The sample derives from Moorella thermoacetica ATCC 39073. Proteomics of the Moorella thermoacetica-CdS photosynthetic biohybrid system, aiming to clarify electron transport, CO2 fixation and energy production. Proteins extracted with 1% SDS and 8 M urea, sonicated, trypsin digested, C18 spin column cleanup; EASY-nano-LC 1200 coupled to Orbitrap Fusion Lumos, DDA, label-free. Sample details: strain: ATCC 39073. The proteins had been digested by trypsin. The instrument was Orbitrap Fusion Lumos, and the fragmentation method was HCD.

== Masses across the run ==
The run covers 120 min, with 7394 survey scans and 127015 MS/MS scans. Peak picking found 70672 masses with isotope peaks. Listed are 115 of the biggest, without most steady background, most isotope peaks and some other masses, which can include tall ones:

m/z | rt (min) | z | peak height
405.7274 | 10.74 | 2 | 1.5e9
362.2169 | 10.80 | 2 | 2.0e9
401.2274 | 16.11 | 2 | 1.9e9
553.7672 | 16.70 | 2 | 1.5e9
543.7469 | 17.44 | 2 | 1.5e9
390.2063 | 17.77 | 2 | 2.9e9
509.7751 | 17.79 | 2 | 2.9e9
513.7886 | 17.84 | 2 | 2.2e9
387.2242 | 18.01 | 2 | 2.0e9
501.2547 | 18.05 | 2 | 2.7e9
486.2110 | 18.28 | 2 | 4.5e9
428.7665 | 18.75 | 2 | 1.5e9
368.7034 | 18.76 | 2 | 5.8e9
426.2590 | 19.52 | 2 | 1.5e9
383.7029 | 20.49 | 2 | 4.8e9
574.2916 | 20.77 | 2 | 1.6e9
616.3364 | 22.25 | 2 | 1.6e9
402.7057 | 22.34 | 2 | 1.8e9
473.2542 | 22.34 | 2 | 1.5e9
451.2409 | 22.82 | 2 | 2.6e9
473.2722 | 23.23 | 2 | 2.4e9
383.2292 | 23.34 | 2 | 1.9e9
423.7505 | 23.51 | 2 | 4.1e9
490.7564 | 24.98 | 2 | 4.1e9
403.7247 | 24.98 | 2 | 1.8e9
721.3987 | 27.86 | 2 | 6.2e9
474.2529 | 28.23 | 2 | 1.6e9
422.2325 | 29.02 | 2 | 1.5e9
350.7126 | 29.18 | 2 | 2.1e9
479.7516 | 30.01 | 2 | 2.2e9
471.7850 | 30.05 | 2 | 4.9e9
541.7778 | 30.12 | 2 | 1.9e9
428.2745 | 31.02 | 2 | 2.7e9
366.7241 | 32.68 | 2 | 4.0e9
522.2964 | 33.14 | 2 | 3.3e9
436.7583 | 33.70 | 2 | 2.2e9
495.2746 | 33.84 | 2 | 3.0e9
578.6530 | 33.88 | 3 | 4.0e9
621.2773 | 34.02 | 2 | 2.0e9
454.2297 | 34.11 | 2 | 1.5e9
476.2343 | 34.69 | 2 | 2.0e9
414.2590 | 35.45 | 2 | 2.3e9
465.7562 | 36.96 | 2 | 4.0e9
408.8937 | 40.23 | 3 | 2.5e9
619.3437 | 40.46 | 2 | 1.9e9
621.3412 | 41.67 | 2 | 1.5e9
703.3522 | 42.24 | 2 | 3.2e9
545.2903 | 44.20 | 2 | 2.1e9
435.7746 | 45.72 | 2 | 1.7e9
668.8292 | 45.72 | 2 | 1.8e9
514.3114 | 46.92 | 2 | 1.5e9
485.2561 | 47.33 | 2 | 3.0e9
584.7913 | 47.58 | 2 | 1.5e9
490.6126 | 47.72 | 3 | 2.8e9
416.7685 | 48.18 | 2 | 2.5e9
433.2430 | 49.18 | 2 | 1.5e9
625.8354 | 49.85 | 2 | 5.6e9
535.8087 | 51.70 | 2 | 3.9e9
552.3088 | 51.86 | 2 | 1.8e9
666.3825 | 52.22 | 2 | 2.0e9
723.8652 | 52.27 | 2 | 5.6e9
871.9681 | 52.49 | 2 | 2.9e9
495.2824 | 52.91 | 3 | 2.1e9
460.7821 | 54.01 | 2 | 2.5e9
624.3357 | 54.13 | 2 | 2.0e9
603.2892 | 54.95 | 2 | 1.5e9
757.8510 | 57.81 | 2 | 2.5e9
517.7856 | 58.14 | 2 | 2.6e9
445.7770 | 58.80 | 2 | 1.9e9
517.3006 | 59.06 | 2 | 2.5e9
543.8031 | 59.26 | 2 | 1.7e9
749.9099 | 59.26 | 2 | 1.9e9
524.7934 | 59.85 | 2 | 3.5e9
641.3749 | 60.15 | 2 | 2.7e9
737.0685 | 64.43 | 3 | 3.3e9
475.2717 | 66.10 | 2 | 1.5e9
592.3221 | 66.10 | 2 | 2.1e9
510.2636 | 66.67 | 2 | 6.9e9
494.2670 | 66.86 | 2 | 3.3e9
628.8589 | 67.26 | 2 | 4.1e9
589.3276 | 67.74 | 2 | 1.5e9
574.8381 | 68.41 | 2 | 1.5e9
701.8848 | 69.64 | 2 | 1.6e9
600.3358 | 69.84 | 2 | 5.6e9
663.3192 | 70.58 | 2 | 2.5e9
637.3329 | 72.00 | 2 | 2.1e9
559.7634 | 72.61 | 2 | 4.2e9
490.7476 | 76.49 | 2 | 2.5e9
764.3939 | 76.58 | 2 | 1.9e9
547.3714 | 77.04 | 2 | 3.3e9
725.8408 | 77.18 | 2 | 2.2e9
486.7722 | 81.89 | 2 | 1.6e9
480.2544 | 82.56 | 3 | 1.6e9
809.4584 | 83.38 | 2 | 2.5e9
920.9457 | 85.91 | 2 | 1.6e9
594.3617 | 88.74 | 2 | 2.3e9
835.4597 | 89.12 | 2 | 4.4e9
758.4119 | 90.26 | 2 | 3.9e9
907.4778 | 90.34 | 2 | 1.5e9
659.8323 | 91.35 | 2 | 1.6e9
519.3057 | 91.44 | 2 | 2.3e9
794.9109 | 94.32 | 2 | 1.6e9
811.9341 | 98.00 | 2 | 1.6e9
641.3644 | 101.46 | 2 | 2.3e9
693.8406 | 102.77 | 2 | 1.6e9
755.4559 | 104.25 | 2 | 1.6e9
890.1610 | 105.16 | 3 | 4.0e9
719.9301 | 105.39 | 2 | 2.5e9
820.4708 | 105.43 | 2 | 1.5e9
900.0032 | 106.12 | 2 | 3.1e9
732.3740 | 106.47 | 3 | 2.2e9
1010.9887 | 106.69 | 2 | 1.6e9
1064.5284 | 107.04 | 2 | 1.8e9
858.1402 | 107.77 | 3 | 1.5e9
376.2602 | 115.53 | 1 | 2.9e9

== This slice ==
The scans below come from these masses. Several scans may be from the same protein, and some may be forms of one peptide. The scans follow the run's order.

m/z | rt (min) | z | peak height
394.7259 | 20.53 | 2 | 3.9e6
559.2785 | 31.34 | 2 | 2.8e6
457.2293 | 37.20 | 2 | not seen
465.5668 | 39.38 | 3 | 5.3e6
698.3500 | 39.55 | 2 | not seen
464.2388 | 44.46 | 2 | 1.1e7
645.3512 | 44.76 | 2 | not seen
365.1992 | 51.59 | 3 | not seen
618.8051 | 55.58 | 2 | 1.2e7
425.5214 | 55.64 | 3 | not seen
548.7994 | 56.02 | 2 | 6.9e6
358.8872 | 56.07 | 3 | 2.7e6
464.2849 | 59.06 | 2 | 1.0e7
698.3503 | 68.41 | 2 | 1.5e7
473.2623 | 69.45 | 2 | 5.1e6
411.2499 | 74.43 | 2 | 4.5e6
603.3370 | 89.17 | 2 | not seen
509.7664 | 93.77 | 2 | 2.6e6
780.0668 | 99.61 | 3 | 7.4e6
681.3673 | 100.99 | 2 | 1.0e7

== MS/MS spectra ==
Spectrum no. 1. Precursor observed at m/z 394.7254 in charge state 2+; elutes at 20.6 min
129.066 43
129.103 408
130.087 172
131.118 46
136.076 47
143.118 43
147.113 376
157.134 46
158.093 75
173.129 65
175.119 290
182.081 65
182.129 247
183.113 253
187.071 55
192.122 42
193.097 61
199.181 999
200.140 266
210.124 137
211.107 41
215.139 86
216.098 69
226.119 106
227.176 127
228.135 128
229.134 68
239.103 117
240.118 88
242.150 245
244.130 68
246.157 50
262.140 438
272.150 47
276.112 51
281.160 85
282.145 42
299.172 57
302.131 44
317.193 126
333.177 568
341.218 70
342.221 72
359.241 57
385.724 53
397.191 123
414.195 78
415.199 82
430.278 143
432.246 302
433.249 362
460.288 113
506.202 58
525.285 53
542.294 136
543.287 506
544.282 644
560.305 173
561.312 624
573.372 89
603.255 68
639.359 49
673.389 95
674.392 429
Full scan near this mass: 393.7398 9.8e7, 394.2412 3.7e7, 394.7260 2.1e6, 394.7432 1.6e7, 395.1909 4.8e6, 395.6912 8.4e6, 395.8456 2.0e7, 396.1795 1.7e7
Fragment ions: 175.12 -> y1; 246.16 -> y2; 317.19 -> y3; 430.28 -> y4; 561.31 -> y5; 281.16 -> y5^2; 228.14 -> b2; 158.09 -> y1-NH3; 229.13 -> y2-NH3; 210.12 -> b2-H2O; 211.11 -> b2-NH3; 525.29 -> b5-H2O; 200.14 -> a2; 385.72 -> precursor-H2O^2
Candidate: QVMLAAR
ID confidence: 0.99
Protein: UPF0182 protein Moth_1139 (Moth_1139, Q2RJD6)
Probable second peptide in the scan: LLQVADK [z=2] - 147.11 -> y1; 227.18 -> b2; 262.14 -> y2; 333.18 -> y3; 432.25 -> y4; 560.31 -> y5; 673.39 -> y6

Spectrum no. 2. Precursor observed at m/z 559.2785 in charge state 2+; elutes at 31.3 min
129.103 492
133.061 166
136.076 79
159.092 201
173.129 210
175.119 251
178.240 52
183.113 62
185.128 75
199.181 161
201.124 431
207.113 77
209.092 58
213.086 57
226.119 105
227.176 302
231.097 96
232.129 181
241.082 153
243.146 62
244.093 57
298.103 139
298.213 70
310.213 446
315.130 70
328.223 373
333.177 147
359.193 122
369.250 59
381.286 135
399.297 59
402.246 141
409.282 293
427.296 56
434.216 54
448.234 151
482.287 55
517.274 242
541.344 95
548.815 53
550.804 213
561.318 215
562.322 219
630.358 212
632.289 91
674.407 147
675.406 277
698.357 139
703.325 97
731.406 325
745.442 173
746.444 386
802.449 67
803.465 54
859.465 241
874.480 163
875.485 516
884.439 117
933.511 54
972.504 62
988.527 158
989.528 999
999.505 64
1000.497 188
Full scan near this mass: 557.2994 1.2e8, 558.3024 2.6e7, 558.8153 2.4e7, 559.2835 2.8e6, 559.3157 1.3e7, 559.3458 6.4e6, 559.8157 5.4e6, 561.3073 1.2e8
Fragment ions: 175.12 -> y1; 402.25 -> y3; 517.27 -> y4; 630.36 -> y5; 731.41 -> y6; 802.45 -> y7; 859.47 -> y8; 241.08 -> b2-H2O; 298.10 -> b3-H2O; 231.10 -> a2
Candidate: EEGATLDNIR
ID confidence: 0.99
Protein: UPF0182 protein Moth_1139 (Moth_1139, Q2RJD6)
Probable second peptide in the scan: KNEALLAMAR [z=2] - 243.15 -> b2; 448.23 -> y4; 561.32 -> y5; 674.41 -> y6; 745.44 -> y7; 874.48 -> y8; 988.53 -> y9

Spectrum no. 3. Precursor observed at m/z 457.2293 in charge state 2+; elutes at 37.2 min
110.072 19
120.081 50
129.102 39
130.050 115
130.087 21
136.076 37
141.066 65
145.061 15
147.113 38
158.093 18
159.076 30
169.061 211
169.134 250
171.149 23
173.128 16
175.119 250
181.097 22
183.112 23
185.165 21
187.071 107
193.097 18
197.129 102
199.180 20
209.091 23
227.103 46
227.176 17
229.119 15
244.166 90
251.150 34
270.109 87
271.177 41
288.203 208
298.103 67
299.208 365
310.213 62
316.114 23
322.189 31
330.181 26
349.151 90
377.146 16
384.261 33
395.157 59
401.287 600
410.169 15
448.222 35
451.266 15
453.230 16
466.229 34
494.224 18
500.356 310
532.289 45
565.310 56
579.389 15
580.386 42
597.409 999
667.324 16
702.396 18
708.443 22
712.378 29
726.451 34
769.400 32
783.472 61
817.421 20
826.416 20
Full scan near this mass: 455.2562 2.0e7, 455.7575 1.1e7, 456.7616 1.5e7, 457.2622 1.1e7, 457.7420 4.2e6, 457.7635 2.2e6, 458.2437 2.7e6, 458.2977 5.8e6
Fragment ions: 175.12 -> y1; 288.20 -> y2; 451.27 -> y3; 565.31 -> y4; 712.38 -> y5; 769.40 -> y6; 826.42 -> y7; 145.06 -> b2; 349.15 -> b4; 158.09 -> y1-NH3; 271.18 -> y2-NH3; 448.22 -> precursor-H2O^2; 120.08 -> immonium F; 136.08 -> immonium Y
Candidate: SGGFNYIR
ID confidence: 0.99
Protein: UPF0182 protein Moth_1139 (Moth_1139, Q2RJD6)

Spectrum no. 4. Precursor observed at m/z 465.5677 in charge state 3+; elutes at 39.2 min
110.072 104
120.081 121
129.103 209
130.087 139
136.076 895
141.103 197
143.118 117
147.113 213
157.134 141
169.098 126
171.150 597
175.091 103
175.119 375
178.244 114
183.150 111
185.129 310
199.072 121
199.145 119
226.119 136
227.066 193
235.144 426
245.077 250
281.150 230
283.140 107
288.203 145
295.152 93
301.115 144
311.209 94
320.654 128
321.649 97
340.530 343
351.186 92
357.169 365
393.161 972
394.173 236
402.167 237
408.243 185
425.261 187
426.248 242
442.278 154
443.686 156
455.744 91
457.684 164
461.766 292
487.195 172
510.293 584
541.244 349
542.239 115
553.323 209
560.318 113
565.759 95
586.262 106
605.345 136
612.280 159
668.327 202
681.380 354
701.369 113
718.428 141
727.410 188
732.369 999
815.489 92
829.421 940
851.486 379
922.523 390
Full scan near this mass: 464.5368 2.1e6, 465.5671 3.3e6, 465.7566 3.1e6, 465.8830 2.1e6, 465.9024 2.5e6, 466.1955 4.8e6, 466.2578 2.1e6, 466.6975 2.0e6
Fragment ions: 175.12 -> y1; 288.20 -> y2; 425.26 -> y3; 553.32 -> y4; 681.38 -> y5; 851.49 -> y7; 426.25 -> y7^2; 922.52 -> y8; 461.77 -> y8^2; 510.29 -> y9^2; 340.53 -> y9^3; 245.08 -> b2; 227.07 -> b2-H2O; 226.12 -> int PAG; 110.07 -> immonium H
Candidate: EDMPAGLQQHLR
ID confidence: 0.99
Protein: UPF0182 protein Moth_1139 (Moth_1139, Q2RJD6)

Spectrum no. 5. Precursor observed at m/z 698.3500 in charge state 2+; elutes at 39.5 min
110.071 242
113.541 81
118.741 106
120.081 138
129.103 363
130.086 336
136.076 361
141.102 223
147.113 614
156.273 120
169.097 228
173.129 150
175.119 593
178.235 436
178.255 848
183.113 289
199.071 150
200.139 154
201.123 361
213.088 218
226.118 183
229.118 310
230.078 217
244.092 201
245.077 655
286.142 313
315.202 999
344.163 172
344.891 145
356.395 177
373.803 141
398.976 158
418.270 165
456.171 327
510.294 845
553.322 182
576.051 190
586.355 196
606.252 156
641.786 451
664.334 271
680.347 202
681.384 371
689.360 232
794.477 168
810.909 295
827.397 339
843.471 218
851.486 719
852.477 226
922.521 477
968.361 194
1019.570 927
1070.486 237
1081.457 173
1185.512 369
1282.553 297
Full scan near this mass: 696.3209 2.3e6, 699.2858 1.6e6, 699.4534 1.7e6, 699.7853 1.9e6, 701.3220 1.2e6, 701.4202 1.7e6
Fragment ions: 175.12 -> y1; 553.32 -> y4; 681.38 -> y5; 851.49 -> y7; 922.52 -> y8; 1019.57 -> y9; 510.29 -> y9^2; 245.08 -> b2; 226.12 -> int PAG; 110.07 -> immonium H
Candidate: EDMPAGLQQHLR via the M+1 peak
ID confidence: 0.99
Protein: UPF0182 protein Moth_1139 (Moth_1139, Q2RJD6)

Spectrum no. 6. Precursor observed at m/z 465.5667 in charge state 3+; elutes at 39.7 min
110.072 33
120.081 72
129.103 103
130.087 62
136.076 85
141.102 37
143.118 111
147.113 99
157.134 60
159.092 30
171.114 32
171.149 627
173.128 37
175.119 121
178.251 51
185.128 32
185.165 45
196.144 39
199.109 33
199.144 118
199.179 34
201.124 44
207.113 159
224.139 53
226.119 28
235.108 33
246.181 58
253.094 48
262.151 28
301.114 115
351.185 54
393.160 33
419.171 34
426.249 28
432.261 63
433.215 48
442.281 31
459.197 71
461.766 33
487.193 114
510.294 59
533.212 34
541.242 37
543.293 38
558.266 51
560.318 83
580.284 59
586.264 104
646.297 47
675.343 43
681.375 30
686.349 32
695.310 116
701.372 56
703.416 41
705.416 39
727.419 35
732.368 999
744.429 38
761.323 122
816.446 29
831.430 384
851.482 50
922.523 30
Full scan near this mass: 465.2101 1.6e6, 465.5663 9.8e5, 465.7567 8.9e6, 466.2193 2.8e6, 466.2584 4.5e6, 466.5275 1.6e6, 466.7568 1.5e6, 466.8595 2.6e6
The same precursor as scan 4. Shared peaks include that scan's y1, y5, y7, y7^2, y8, y8^2 and y9^2.
Fragment ions: 175.12 -> y1; 681.38 -> y5; 851.48 -> y7; 426.25 -> y7^2; 922.52 -> y8; 461.77 -> y8^2; 510.29 -> y9^2; 110.07 -> immonium H
Candidate: EDMPAGLQQHLR
ID confidence: 0.90
Protein: UPF0182 protein Moth_1139 (Moth_1139, Q2RJD6)
Probable second peptide in the scan: VVGDQWVK [z=2] - 147.11 -> y1; 199.14 -> b2; 246.18 -> y2; 432.26 -> y3; 560.32 -> y4; 675.34 -> y5; 732.37 -> y6

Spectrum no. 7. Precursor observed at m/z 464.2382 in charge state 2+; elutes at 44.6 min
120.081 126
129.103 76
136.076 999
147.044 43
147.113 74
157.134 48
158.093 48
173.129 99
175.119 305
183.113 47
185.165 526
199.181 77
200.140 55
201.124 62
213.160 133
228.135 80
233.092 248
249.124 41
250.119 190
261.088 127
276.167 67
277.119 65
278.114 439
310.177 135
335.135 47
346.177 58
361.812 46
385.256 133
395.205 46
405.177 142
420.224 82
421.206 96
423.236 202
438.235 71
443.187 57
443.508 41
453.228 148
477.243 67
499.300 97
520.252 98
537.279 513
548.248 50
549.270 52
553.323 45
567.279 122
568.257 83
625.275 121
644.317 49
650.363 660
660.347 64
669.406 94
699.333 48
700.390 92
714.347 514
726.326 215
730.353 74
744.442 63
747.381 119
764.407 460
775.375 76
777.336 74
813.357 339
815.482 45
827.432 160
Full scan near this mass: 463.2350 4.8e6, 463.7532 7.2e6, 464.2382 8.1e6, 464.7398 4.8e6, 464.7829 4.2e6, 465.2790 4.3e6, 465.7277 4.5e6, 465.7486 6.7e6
Fragment ions: 175.12 -> y1; 276.17 -> y2; 423.24 -> y3; 537.28 -> y4; 650.36 -> y5; 764.41 -> y6; 278.11 -> b2; 158.09 -> y1-NH3; 520.25 -> y4-NH3; 747.38 -> y6-NH3; 261.09 -> b2-NH3; 250.12 -> a2; 200.14 -> int NI-CO; 228.14 -> int NI; 249.12 -> int FT; 120.08 -> immonium F; 136.08 -> immonium Y
Candidate: YNINFTR
ID confidence: 0.99
Protein: UPF0182 protein Moth_1139 (Moth_1139, Q2RJD6)
Probable second peptide in the scan: VLFEQYK [z=2] - 147.11 -> y1; 213.16 -> b2; 310.18 -> y2; 438.24 -> y3; 567.28 -> y4; 714.35 -> y5; 827.43 -> y6

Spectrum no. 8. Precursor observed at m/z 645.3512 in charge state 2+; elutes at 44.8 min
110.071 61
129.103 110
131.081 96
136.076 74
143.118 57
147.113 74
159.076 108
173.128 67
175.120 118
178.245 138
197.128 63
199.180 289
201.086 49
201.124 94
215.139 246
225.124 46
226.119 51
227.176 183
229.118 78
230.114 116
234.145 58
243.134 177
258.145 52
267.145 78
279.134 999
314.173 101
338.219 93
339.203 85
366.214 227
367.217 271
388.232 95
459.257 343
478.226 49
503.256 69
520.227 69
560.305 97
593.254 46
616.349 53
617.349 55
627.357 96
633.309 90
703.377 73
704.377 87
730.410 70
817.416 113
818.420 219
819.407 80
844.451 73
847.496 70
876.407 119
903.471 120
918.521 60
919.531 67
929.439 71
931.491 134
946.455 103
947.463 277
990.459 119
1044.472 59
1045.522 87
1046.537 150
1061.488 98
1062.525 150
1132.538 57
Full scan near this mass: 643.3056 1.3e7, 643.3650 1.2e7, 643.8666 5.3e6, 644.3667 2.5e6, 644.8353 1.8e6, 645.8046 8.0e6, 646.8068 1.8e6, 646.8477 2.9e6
Fragment ions: 147.11 -> y1; 234.15 -> y2; 459.26 -> y4; 560.31 -> y5; 730.41 -> y7; 844.45 -> y8; 931.49 -> y9; 1062.53 -> y10; 227.18 -> b2; 129.10 -> y1-H2O; 199.18 -> a2
Candidate: LLMSNGLTPQSK via the M+1 peak
ID confidence: 0.99
Protein: UPF0182 protein Moth_1139 (Moth_1139, Q2RJD6)

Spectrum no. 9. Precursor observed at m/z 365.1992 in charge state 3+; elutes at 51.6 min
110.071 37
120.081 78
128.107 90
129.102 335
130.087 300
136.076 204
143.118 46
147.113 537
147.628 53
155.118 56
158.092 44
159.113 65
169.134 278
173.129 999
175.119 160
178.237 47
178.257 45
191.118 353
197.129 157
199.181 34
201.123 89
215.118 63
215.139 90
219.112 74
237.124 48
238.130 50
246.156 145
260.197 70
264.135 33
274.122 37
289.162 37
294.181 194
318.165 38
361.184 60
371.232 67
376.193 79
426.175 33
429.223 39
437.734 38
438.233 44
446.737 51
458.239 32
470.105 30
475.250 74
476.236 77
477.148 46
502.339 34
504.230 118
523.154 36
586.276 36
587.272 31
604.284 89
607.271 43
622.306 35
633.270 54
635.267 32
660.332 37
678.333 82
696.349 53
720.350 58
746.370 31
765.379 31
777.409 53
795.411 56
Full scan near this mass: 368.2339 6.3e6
Fragment ions: -
Candidate: no confident match

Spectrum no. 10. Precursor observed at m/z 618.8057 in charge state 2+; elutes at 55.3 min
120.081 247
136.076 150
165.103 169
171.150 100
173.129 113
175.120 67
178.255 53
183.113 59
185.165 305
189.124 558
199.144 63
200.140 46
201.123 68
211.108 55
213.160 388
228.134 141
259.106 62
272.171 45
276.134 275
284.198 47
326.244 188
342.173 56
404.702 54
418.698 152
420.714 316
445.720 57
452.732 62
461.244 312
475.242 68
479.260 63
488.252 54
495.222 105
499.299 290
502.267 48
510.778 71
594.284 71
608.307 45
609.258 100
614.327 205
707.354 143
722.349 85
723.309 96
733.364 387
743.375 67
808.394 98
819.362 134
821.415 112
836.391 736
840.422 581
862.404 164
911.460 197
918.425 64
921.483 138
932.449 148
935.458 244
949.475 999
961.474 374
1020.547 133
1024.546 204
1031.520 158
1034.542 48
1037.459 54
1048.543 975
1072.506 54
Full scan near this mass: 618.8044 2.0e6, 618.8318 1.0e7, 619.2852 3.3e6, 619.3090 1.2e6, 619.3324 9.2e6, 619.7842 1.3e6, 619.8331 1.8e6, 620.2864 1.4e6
Fragment ions: 175.12 -> y1; 733.36 -> y6; 862.40 -> y7; 961.47 -> y8; 276.13 -> b2; 1072.51 -> y9-NH3; 259.11 -> b2-NH3; 120.08 -> immonium F
Candidate: FQVEPNEFAR
ID confidence: 0.90
Protein: UPF0182 protein Moth_1139 (Moth_1139, Q2RJD6)

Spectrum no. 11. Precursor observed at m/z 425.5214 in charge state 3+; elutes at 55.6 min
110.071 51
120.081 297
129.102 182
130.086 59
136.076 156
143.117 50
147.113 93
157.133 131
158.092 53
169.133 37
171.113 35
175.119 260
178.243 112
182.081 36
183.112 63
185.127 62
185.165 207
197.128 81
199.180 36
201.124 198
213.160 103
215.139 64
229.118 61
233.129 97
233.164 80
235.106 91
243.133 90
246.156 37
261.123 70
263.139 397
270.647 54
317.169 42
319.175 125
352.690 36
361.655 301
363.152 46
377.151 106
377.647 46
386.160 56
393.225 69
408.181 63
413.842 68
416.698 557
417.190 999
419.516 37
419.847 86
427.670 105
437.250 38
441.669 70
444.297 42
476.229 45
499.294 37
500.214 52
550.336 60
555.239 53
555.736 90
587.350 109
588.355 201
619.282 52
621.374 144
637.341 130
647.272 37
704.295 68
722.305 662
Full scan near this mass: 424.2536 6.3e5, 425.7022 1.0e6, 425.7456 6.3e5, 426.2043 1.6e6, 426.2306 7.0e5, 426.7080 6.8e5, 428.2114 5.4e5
Fragment ions: 175.12 -> y1; 246.16 -> y2; 393.23 -> y3; 386.16 -> y6^2; 500.21 -> y8^2; 158.09 -> y1-NH3; 377.15 -> y6-H2O^2; 377.65 -> y6-NH3^2; 441.67 -> y7-H2O^2; 555.24 -> y9-H2O^2; 555.74 -> y9-NH3^2; 419.52 -> precursor-H2O^3; 419.85 -> precursor-NH3^3; 120.08 -> immonium F
Candidate: FQVEPNEFAR with a calcium ion in place of two protons (+37.947 Da) (unlocalised)
ID confidence: 0.55
Protein: UPF0182 protein Moth_1139 (Moth_1139, Q2RJD6), if the peptide is right

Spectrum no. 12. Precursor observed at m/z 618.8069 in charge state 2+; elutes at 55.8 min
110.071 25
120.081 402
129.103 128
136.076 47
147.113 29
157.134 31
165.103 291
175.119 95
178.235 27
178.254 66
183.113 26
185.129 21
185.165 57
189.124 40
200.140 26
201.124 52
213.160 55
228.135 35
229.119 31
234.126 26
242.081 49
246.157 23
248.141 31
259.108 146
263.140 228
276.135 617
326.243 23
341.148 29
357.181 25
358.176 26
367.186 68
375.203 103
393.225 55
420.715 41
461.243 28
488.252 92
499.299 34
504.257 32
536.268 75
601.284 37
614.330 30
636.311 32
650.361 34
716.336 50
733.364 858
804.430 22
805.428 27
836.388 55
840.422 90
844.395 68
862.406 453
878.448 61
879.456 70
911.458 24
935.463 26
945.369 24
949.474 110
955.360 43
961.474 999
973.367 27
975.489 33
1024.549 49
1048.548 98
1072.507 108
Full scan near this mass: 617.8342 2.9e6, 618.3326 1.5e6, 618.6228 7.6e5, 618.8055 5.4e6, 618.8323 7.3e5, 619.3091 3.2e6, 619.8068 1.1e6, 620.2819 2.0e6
The same precursor as scan 10 and at about the same time. Recurring here: scan 10's b2, y1, y6, y7 and y8.
Fragment ions: 175.12 -> y1; 246.16 -> y2; 393.23 -> y3; 636.31 -> y5; 733.36 -> y6; 367.19 -> y6^2; 862.41 -> y7; 961.47 -> y8; 276.14 -> b2; 375.20 -> b3; 504.26 -> y4-H2O; 716.34 -> y6-NH3; 1072.51 -> y9-NH3; 536.27 -> y9-H2O^2; 259.11 -> b2-NH3; 358.18 -> b3-NH3; 248.14 -> a2; 200.14 -> int QV-CO; 201.12 -> int VE-CO; 228.14 -> int QV; 229.12 -> int VE; 341.15 -> int EPN; 120.08 -> immonium F
Candidate: FQVEPNEFAR
ID confidence: 0.99
Protein: UPF0182 protein Moth_1139 (Moth_1139, Q2RJD6)

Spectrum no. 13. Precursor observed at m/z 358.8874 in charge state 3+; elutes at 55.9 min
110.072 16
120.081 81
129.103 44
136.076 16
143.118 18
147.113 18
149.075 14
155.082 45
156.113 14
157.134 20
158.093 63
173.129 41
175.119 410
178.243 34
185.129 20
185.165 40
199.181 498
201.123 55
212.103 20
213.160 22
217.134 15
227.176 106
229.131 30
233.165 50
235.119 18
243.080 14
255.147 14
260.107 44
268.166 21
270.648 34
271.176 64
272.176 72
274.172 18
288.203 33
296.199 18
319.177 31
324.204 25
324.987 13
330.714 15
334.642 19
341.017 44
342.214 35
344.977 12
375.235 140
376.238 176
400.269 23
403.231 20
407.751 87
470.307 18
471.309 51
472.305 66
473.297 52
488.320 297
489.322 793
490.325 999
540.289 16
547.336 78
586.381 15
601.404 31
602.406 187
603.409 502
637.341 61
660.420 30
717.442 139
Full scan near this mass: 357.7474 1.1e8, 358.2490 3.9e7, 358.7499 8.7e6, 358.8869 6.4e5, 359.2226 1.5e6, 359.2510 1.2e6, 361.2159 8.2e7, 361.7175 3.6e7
Fragment ions: 175.12 -> y1; 272.18 -> y2; 400.27 -> y3; 547.34 -> y4; 274.17 -> y4^2; 660.42 -> y5; 330.71 -> y5^2; 717.44 -> y6; 407.75 -> y7^2; 158.09 -> y1-NH3; 255.15 -> y2-NH3; 233.17 -> a2; 120.08 -> immonium F
Candidate: IFPGLFKPR
ID confidence: 0.99
Protein: UPF0182 protein Moth_1139 (Moth_1139, Q2RJD6)

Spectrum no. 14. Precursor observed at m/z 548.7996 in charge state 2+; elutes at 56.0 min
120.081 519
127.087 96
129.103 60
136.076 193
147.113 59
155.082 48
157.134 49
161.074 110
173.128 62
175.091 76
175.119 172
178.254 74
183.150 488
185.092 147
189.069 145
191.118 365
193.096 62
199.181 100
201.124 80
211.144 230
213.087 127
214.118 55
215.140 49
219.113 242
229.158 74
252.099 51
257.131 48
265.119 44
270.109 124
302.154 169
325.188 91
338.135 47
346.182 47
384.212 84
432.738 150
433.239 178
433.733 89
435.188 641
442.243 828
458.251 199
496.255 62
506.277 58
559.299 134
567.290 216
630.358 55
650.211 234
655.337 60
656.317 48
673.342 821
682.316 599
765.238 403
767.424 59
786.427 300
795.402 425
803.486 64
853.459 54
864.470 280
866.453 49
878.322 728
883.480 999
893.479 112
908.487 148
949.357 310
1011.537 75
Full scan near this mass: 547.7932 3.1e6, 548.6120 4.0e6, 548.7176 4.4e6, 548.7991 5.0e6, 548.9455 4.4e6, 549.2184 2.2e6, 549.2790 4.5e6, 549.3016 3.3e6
Fragment ions: 175.12 -> y1; 458.25 -> y3; 559.30 -> y4; 673.34 -> y5; 786.43 -> y6; 883.48 -> y7; 442.24 -> y7^2; 214.12 -> b3; 655.34 -> y5-H2O; 656.32 -> y5-NH3; 866.45 -> y7-NH3; 433.24 -> y7-H2O^2; 433.73 -> y7-NH3^2; 325.19 -> int PIN
Candidate: GGVPINTPWR
ID confidence: 0.99
Protein: UPF0182 protein Moth_1139 (Moth_1139, Q2RJD6)
Probable second peptide in the scan: GMLIDATYGR [z=2] - 189.07 -> b2; 302.15 -> b3; 496.26 -> y4; 567.29 -> y5; 682.32 -> y6; 795.40 -> y7; 908.49 -> y8

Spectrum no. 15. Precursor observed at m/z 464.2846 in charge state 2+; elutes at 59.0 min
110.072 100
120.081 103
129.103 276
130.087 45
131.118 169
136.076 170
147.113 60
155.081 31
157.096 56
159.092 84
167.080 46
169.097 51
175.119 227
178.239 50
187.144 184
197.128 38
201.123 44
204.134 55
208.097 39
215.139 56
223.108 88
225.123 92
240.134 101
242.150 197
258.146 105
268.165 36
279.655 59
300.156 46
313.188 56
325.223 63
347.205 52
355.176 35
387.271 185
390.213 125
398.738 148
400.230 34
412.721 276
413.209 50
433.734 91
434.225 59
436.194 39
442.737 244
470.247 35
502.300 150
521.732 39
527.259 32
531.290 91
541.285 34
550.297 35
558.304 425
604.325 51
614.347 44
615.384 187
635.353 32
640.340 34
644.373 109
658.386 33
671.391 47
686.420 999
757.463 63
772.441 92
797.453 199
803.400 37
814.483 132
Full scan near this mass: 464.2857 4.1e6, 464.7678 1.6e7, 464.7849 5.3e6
Fragment ions: 175.12 -> y1; 387.27 -> y3; 502.30 -> y4; 615.38 -> y5; 686.42 -> y6; 814.48 -> y7; 242.15 -> b2; 313.19 -> b3; 797.45 -> y7-NH3; 398.74 -> y7-H2O^2; 225.12 -> b2-NH3; 300.16 -> int ALD
Candidate: LQALDLVR
ID confidence: 0.99
Protein: UPF0182 protein Moth_1139 (Moth_1139, Q2RJD6)
Probable second peptide in the scan: GVTLPAWGK [z=2] - 147.11 -> y1; 157.10 -> b2; 204.13 -> y2; 258.15 -> b3; 390.21 -> y3; 558.30 -> y5; 671.39 -> y6; 772.44 -> y7

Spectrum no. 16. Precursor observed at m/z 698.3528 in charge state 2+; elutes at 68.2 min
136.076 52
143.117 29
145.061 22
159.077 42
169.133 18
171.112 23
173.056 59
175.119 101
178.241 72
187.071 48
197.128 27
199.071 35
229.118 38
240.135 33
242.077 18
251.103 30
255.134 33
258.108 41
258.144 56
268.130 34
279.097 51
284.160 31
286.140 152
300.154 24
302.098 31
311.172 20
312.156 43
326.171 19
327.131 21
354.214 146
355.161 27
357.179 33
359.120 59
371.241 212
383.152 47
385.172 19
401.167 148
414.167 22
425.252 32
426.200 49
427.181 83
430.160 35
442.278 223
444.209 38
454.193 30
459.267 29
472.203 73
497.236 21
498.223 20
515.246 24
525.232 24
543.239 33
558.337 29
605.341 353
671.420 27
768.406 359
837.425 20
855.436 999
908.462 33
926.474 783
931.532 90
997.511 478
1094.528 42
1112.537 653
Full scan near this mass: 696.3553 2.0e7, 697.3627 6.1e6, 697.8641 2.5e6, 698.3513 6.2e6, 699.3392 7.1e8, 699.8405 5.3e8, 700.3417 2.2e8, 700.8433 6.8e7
Fragment ions: 175.12 -> y1; 459.27 -> y5; 558.34 -> y6; 671.42 -> y7; 931.53 -> y9; 279.10 -> b2; 251.10 -> a2; 136.08 -> immonium Y
Candidate: YDADPYLVVAGGR
ID confidence: 0.90
Protein: UPF0182 protein Moth_1139 (Moth_1139, Q2RJD6)

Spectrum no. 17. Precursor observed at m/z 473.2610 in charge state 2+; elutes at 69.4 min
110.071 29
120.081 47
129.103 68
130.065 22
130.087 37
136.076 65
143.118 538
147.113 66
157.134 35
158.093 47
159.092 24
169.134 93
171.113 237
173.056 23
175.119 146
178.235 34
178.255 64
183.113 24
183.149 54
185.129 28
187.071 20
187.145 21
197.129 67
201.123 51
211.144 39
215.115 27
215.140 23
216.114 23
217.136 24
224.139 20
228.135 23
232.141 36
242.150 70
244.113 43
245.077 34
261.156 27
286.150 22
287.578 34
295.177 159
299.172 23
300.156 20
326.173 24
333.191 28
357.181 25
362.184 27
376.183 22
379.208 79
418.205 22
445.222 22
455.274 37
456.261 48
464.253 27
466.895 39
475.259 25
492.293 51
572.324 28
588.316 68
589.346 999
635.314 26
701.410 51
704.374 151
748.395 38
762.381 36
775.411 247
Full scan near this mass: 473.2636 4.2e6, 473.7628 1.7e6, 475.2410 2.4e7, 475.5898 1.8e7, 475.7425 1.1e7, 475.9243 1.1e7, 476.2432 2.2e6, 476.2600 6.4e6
Fragment ions: 175.12 -> y1; 232.14 -> y2; 379.21 -> y3; 492.29 -> y4; 589.35 -> y5; 295.18 -> y5^2; 704.37 -> y6; 775.41 -> y7; 171.11 -> b2; 242.15 -> b3; 357.18 -> b4; 158.09 -> y1-NH3; 215.12 -> y2-NH3; 362.18 -> y3-NH3; 572.32 -> y5-NH3; 224.14 -> b3-H2O; 143.12 -> a2; 464.25 -> precursor-H2O^2; 157.13 -> int LA-CO; 183.15 -> int PL-CO; 185.13 -> int LA; 187.07 -> int AD; 211.14 -> int PL; 300.16 -> int LAD; 326.17 -> int DPL; 120.08 -> immonium F
Candidate: GLADPLFGR
ID confidence: 0.99
Protein: UPF0182 protein Moth_1139 (Moth_1139, Q2RJD6)

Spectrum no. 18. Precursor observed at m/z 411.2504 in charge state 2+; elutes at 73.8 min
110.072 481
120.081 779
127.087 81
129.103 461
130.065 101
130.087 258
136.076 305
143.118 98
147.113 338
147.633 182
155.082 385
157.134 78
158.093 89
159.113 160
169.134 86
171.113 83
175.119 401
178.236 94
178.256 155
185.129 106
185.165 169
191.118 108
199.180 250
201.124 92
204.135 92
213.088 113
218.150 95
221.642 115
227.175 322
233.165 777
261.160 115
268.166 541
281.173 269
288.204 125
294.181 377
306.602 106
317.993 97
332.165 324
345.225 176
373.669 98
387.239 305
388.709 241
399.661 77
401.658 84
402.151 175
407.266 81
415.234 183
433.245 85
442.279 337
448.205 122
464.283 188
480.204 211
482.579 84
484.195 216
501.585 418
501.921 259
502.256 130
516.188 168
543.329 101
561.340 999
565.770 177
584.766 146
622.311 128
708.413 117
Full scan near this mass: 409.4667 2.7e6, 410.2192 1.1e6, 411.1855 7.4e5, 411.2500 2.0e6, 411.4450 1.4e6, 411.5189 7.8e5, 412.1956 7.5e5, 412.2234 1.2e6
Relative to scan 13, this peptide measures about 253.15 Da lighter. Shifted by that mass, divided by the ion's charge: that scan's y3 to 147.11 (y1 here), y4 to 294.18 (y2 here), y5 to 407.27 (y3 here), y6 to 464.28 (y4 here), y7^2 to 281.17 (y5^2 here).
Fragment ions: 147.11 -> y1; 294.18 -> y2; 407.27 -> y3; 464.28 -> y4; 561.34 -> y5; 281.17 -> y5^2; 708.41 -> y6; 261.16 -> b2; 415.23 -> b4; 129.10 -> y1-H2O; 130.09 -> y1-NH3; 233.17 -> a2; 387.24 -> a4; 268.17 -> int PGL; 120.08 -> immonium F
Candidate: IFPGLFK
ID confidence: 0.99
Protein: UPF0182 protein Moth_1139 (Moth_1139, Q2RJD6)

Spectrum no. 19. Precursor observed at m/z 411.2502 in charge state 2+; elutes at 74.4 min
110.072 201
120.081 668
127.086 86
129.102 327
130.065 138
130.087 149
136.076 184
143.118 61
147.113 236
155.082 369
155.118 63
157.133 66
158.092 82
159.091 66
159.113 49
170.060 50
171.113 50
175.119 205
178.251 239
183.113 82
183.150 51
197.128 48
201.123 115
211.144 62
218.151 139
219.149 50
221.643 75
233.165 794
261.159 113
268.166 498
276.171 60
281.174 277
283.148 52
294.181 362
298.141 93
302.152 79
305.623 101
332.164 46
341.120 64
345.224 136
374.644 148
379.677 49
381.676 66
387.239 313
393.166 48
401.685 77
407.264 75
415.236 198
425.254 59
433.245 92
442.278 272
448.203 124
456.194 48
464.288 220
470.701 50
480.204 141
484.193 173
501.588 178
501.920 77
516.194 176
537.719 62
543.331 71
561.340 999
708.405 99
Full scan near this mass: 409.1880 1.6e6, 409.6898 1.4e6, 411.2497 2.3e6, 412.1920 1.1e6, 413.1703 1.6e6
The same precursor as scan 18. Shared peaks include scan 18's b4, y1, y2, y3, y4, y5, y5^2 and y6.
Fragment ions: 147.11 -> y1; 294.18 -> y2; 407.26 -> y3; 464.29 -> y4; 561.34 -> y5; 281.17 -> y5^2; 708.41 -> y6; 261.16 -> b2; 415.24 -> b4; 129.10 -> y1-H2O; 130.09 -> y1-NH3; 276.17 -> y2-H2O; 233.17 -> a2; 387.24 -> a4; 127.09 -> int PG-CO; 143.12 -> int GL-CO; 155.08 -> int PG; 171.11 -> int GL; 268.17 -> int PGL; 302.15 -> int FPG; 120.08 -> immonium F
Candidate: IFPGLFK
ID confidence: 0.99
Protein: UPF0182 protein Moth_1139 (Moth_1139, Q2RJD6)

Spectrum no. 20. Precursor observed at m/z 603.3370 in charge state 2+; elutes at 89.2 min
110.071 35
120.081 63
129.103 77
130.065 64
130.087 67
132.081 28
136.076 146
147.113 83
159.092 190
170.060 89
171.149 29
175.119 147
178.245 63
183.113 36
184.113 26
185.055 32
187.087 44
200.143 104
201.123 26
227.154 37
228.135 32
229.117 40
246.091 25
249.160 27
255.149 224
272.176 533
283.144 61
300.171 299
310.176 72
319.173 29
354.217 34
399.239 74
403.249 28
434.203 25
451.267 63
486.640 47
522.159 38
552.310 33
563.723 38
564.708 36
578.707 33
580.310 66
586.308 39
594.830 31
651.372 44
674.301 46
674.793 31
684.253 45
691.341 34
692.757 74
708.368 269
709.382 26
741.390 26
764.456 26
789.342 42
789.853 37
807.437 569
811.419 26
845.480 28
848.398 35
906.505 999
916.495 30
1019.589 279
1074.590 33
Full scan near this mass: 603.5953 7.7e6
Fragment ions: 175.12 -> y1; 451.27 -> y3; 580.31 -> y4; 708.37 -> y5; 807.44 -> y6; 906.51 -> y7; 1019.59 -> y8; 300.17 -> b2; 399.24 -> b3; 691.34 -> y5-NH3; 272.18 -> a2; 594.83 -> precursor-NH3^2; 228.14 -> int VQ; 136.08 -> immonium Y; 159.09 -> immonium W
Candidate: WLVVQEYLR
ID confidence: 0.99
Protein: UPF0182 protein Moth_1139 (Moth_1139, Q2RJD6)

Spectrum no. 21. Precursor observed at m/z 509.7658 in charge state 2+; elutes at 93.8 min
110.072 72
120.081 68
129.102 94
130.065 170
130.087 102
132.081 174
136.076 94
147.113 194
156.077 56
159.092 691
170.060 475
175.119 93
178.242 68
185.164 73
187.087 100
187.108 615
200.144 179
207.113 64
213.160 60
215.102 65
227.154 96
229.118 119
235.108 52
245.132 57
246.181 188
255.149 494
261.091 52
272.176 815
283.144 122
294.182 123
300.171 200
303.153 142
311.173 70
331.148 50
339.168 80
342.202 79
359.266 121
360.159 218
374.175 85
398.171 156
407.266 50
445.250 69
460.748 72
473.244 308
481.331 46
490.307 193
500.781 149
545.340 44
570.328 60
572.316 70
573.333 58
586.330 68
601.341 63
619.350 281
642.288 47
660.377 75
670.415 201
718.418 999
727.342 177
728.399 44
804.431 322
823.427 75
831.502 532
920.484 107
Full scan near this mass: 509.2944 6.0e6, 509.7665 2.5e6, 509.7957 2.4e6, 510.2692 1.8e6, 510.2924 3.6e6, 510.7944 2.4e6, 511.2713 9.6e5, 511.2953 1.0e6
Fragment ions: 147.11 -> y1; 294.18 -> y2; 407.27 -> y3; 570.33 -> y4; 804.43 -> y6; 215.10 -> b2; 129.10 -> y1-H2O; 130.09 -> y1-NH3; 187.11 -> a2; 120.08 -> immonium F; 136.08 -> immonium Y
Candidate: DVSFYIFK
ID confidence: 0.99
Protein: UPF0182 protein Moth_1139 (Moth_1139, Q2RJD6)
Probable second peptide in the scan: WLVEMLVK [z=2] - 246.18 -> y2; 300.17 -> b2; 359.27 -> y3; 490.31 -> y4; 619.35 -> y5; 718.42 -> y6; 831.50 -> y7

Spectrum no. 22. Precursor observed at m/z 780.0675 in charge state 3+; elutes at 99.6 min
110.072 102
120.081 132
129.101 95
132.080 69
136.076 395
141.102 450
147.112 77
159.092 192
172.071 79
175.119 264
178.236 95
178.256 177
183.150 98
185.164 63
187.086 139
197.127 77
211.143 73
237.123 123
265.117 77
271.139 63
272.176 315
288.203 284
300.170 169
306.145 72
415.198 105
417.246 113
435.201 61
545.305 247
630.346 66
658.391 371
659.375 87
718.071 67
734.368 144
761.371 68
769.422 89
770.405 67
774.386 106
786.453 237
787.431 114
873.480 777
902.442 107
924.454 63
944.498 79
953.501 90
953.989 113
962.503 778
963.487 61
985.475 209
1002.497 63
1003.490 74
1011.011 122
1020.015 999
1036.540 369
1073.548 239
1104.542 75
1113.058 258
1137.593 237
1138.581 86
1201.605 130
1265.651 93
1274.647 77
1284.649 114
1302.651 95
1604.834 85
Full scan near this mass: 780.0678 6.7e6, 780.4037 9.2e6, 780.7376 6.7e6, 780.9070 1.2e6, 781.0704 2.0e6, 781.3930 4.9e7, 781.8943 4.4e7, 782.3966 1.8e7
Fragment ions: 175.12 -> y1; 288.20 -> y2; 417.25 -> y3; 545.31 -> y4; 658.39 -> y5; 786.45 -> y6; 873.48 -> y7; 1036.54 -> y8; 1137.59 -> y9; 1265.65 -> y10; 1604.83 -> y13; 962.50 -> y15^2; 1020.02 -> y16^2; 1113.06 -> y17^2; 300.17 -> b2; 415.20 -> b3; 734.37 -> b5; 944.50 -> b7; 1073.55 -> b8; 1201.61 -> b9; 1302.65 -> b10; 769.42 -> y6-NH3; 953.50 -> y15-H2O^2; 953.99 -> y15-NH3^2; 1011.01 -> y16-H2O^2; 1104.54 -> y17-NH3^2; 1284.65 -> b10-H2O; 272.18 -> a2; 774.39 -> precursor-NH3^3; 183.15 -> int PL-CO; 211.14 -> int PL; 237.12 -> int TY-CO; 265.12 -> int TY; 435.20 -> int DYR; 136.08 -> immonium Y; 159.09 -> immonium W
Candidate: LWDYRPLEQTYSQLQEIR
ID confidence: 0.99
Protein: UPF0182 protein Moth_1139 (Moth_1139, Q2RJD6)

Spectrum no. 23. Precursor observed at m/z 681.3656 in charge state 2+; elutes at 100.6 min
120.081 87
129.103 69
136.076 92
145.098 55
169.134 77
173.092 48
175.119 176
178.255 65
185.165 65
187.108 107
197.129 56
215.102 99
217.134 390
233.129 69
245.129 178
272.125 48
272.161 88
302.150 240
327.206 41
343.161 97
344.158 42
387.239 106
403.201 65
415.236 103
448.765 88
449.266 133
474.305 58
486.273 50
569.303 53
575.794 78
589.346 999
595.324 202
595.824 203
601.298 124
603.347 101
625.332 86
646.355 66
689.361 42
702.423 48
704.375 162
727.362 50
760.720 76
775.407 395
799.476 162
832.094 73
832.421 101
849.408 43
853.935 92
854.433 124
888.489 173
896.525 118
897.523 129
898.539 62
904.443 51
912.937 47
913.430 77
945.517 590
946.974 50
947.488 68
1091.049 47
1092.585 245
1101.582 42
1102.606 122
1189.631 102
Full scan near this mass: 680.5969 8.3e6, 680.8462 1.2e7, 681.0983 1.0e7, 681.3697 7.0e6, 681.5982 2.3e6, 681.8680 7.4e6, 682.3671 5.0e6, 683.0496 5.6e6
Relative to scan 17, this peptide measures about 416.21 Da heavier. Recurring here: scan 17's y1, y5, y6 and y7.
Fragment ions: 175.12 -> y1; 589.35 -> y5; 704.38 -> y6; 775.41 -> y7; 888.49 -> y8; 945.52 -> y9; 1092.59 -> y10; 1189.63 -> y11; 595.32 -> y11^2; 173.09 -> b2; 569.30 -> b6-H2O; 145.10 -> a2; 217.13 -> int PF-CO; 245.13 -> int PF; 302.15 -> int PFG; 403.20 -> int TPFG; 415.24 -> int PFGL; 486.27 -> int PFGLA; 601.30 -> int PFGLAD; 120.08 -> immonium F; 595.82 -> y11^2+i
Candidate: ATPFGLADPLFGR
ID confidence: 0.99
Protein: UPF0182 protein Moth_1139 (Moth_1139, Q2RJD6)

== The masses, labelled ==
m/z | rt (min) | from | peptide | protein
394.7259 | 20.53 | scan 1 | QVMLAAR | Moth_1139
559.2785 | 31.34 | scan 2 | EEGATLDNIR | Moth_1139
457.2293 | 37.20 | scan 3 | SGGFNYIR | Moth_1139
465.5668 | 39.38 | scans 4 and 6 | EDMPAGLQQHLR | Moth_1139
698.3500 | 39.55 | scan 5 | EDMPAGLQQHLR via the M+1 peak | Moth_1139
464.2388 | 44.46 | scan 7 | YNINFTR | Moth_1139
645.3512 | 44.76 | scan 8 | LLMSNGLTPQSK via the M+1 peak | Moth_1139
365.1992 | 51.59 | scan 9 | not assigned | -
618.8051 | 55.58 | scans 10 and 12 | FQVEPNEFAR | Moth_1139
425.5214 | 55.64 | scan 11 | FQVEPNEFAR + a calcium ion in place of two protons (+37.947 Da) (site open) (uncertain) | Moth_1139, if the peptide is right
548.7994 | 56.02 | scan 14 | GGVPINTPWR | Moth_1139
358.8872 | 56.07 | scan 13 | IFPGLFKPR | Moth_1139
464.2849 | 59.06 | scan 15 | LQALDLVR | Moth_1139
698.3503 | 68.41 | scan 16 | YDADPYLVVAGGR | Moth_1139
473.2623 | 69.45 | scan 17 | GLADPLFGR | Moth_1139
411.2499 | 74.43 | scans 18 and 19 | IFPGLFK | Moth_1139
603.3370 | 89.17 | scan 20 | WLVVQEYLR | Moth_1139
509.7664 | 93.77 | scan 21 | DVSFYIFK | Moth_1139
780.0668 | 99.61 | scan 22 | LWDYRPLEQTYSQLQEIR | Moth_1139
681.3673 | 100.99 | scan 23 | ATPFGLADPLFGR | Moth_1139

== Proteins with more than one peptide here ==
- Scans 1, 2, 3, 4, 5, 6, 7, 8, 10, 12, 13, 14, 15, 16, 17, 18, 19, 20, 21, 22 and 23: 17 peptides of UPF0182 protein Moth_1139 (Moth_1139, Q2RJD6). These scans cover residues 126-155, 221-228, 300-309, 316-322, 348-375, 396-402, 503-512, 525-536, 556-568, 589-596 and 628-648 of its 909 residues. Scan 11 may belong here too.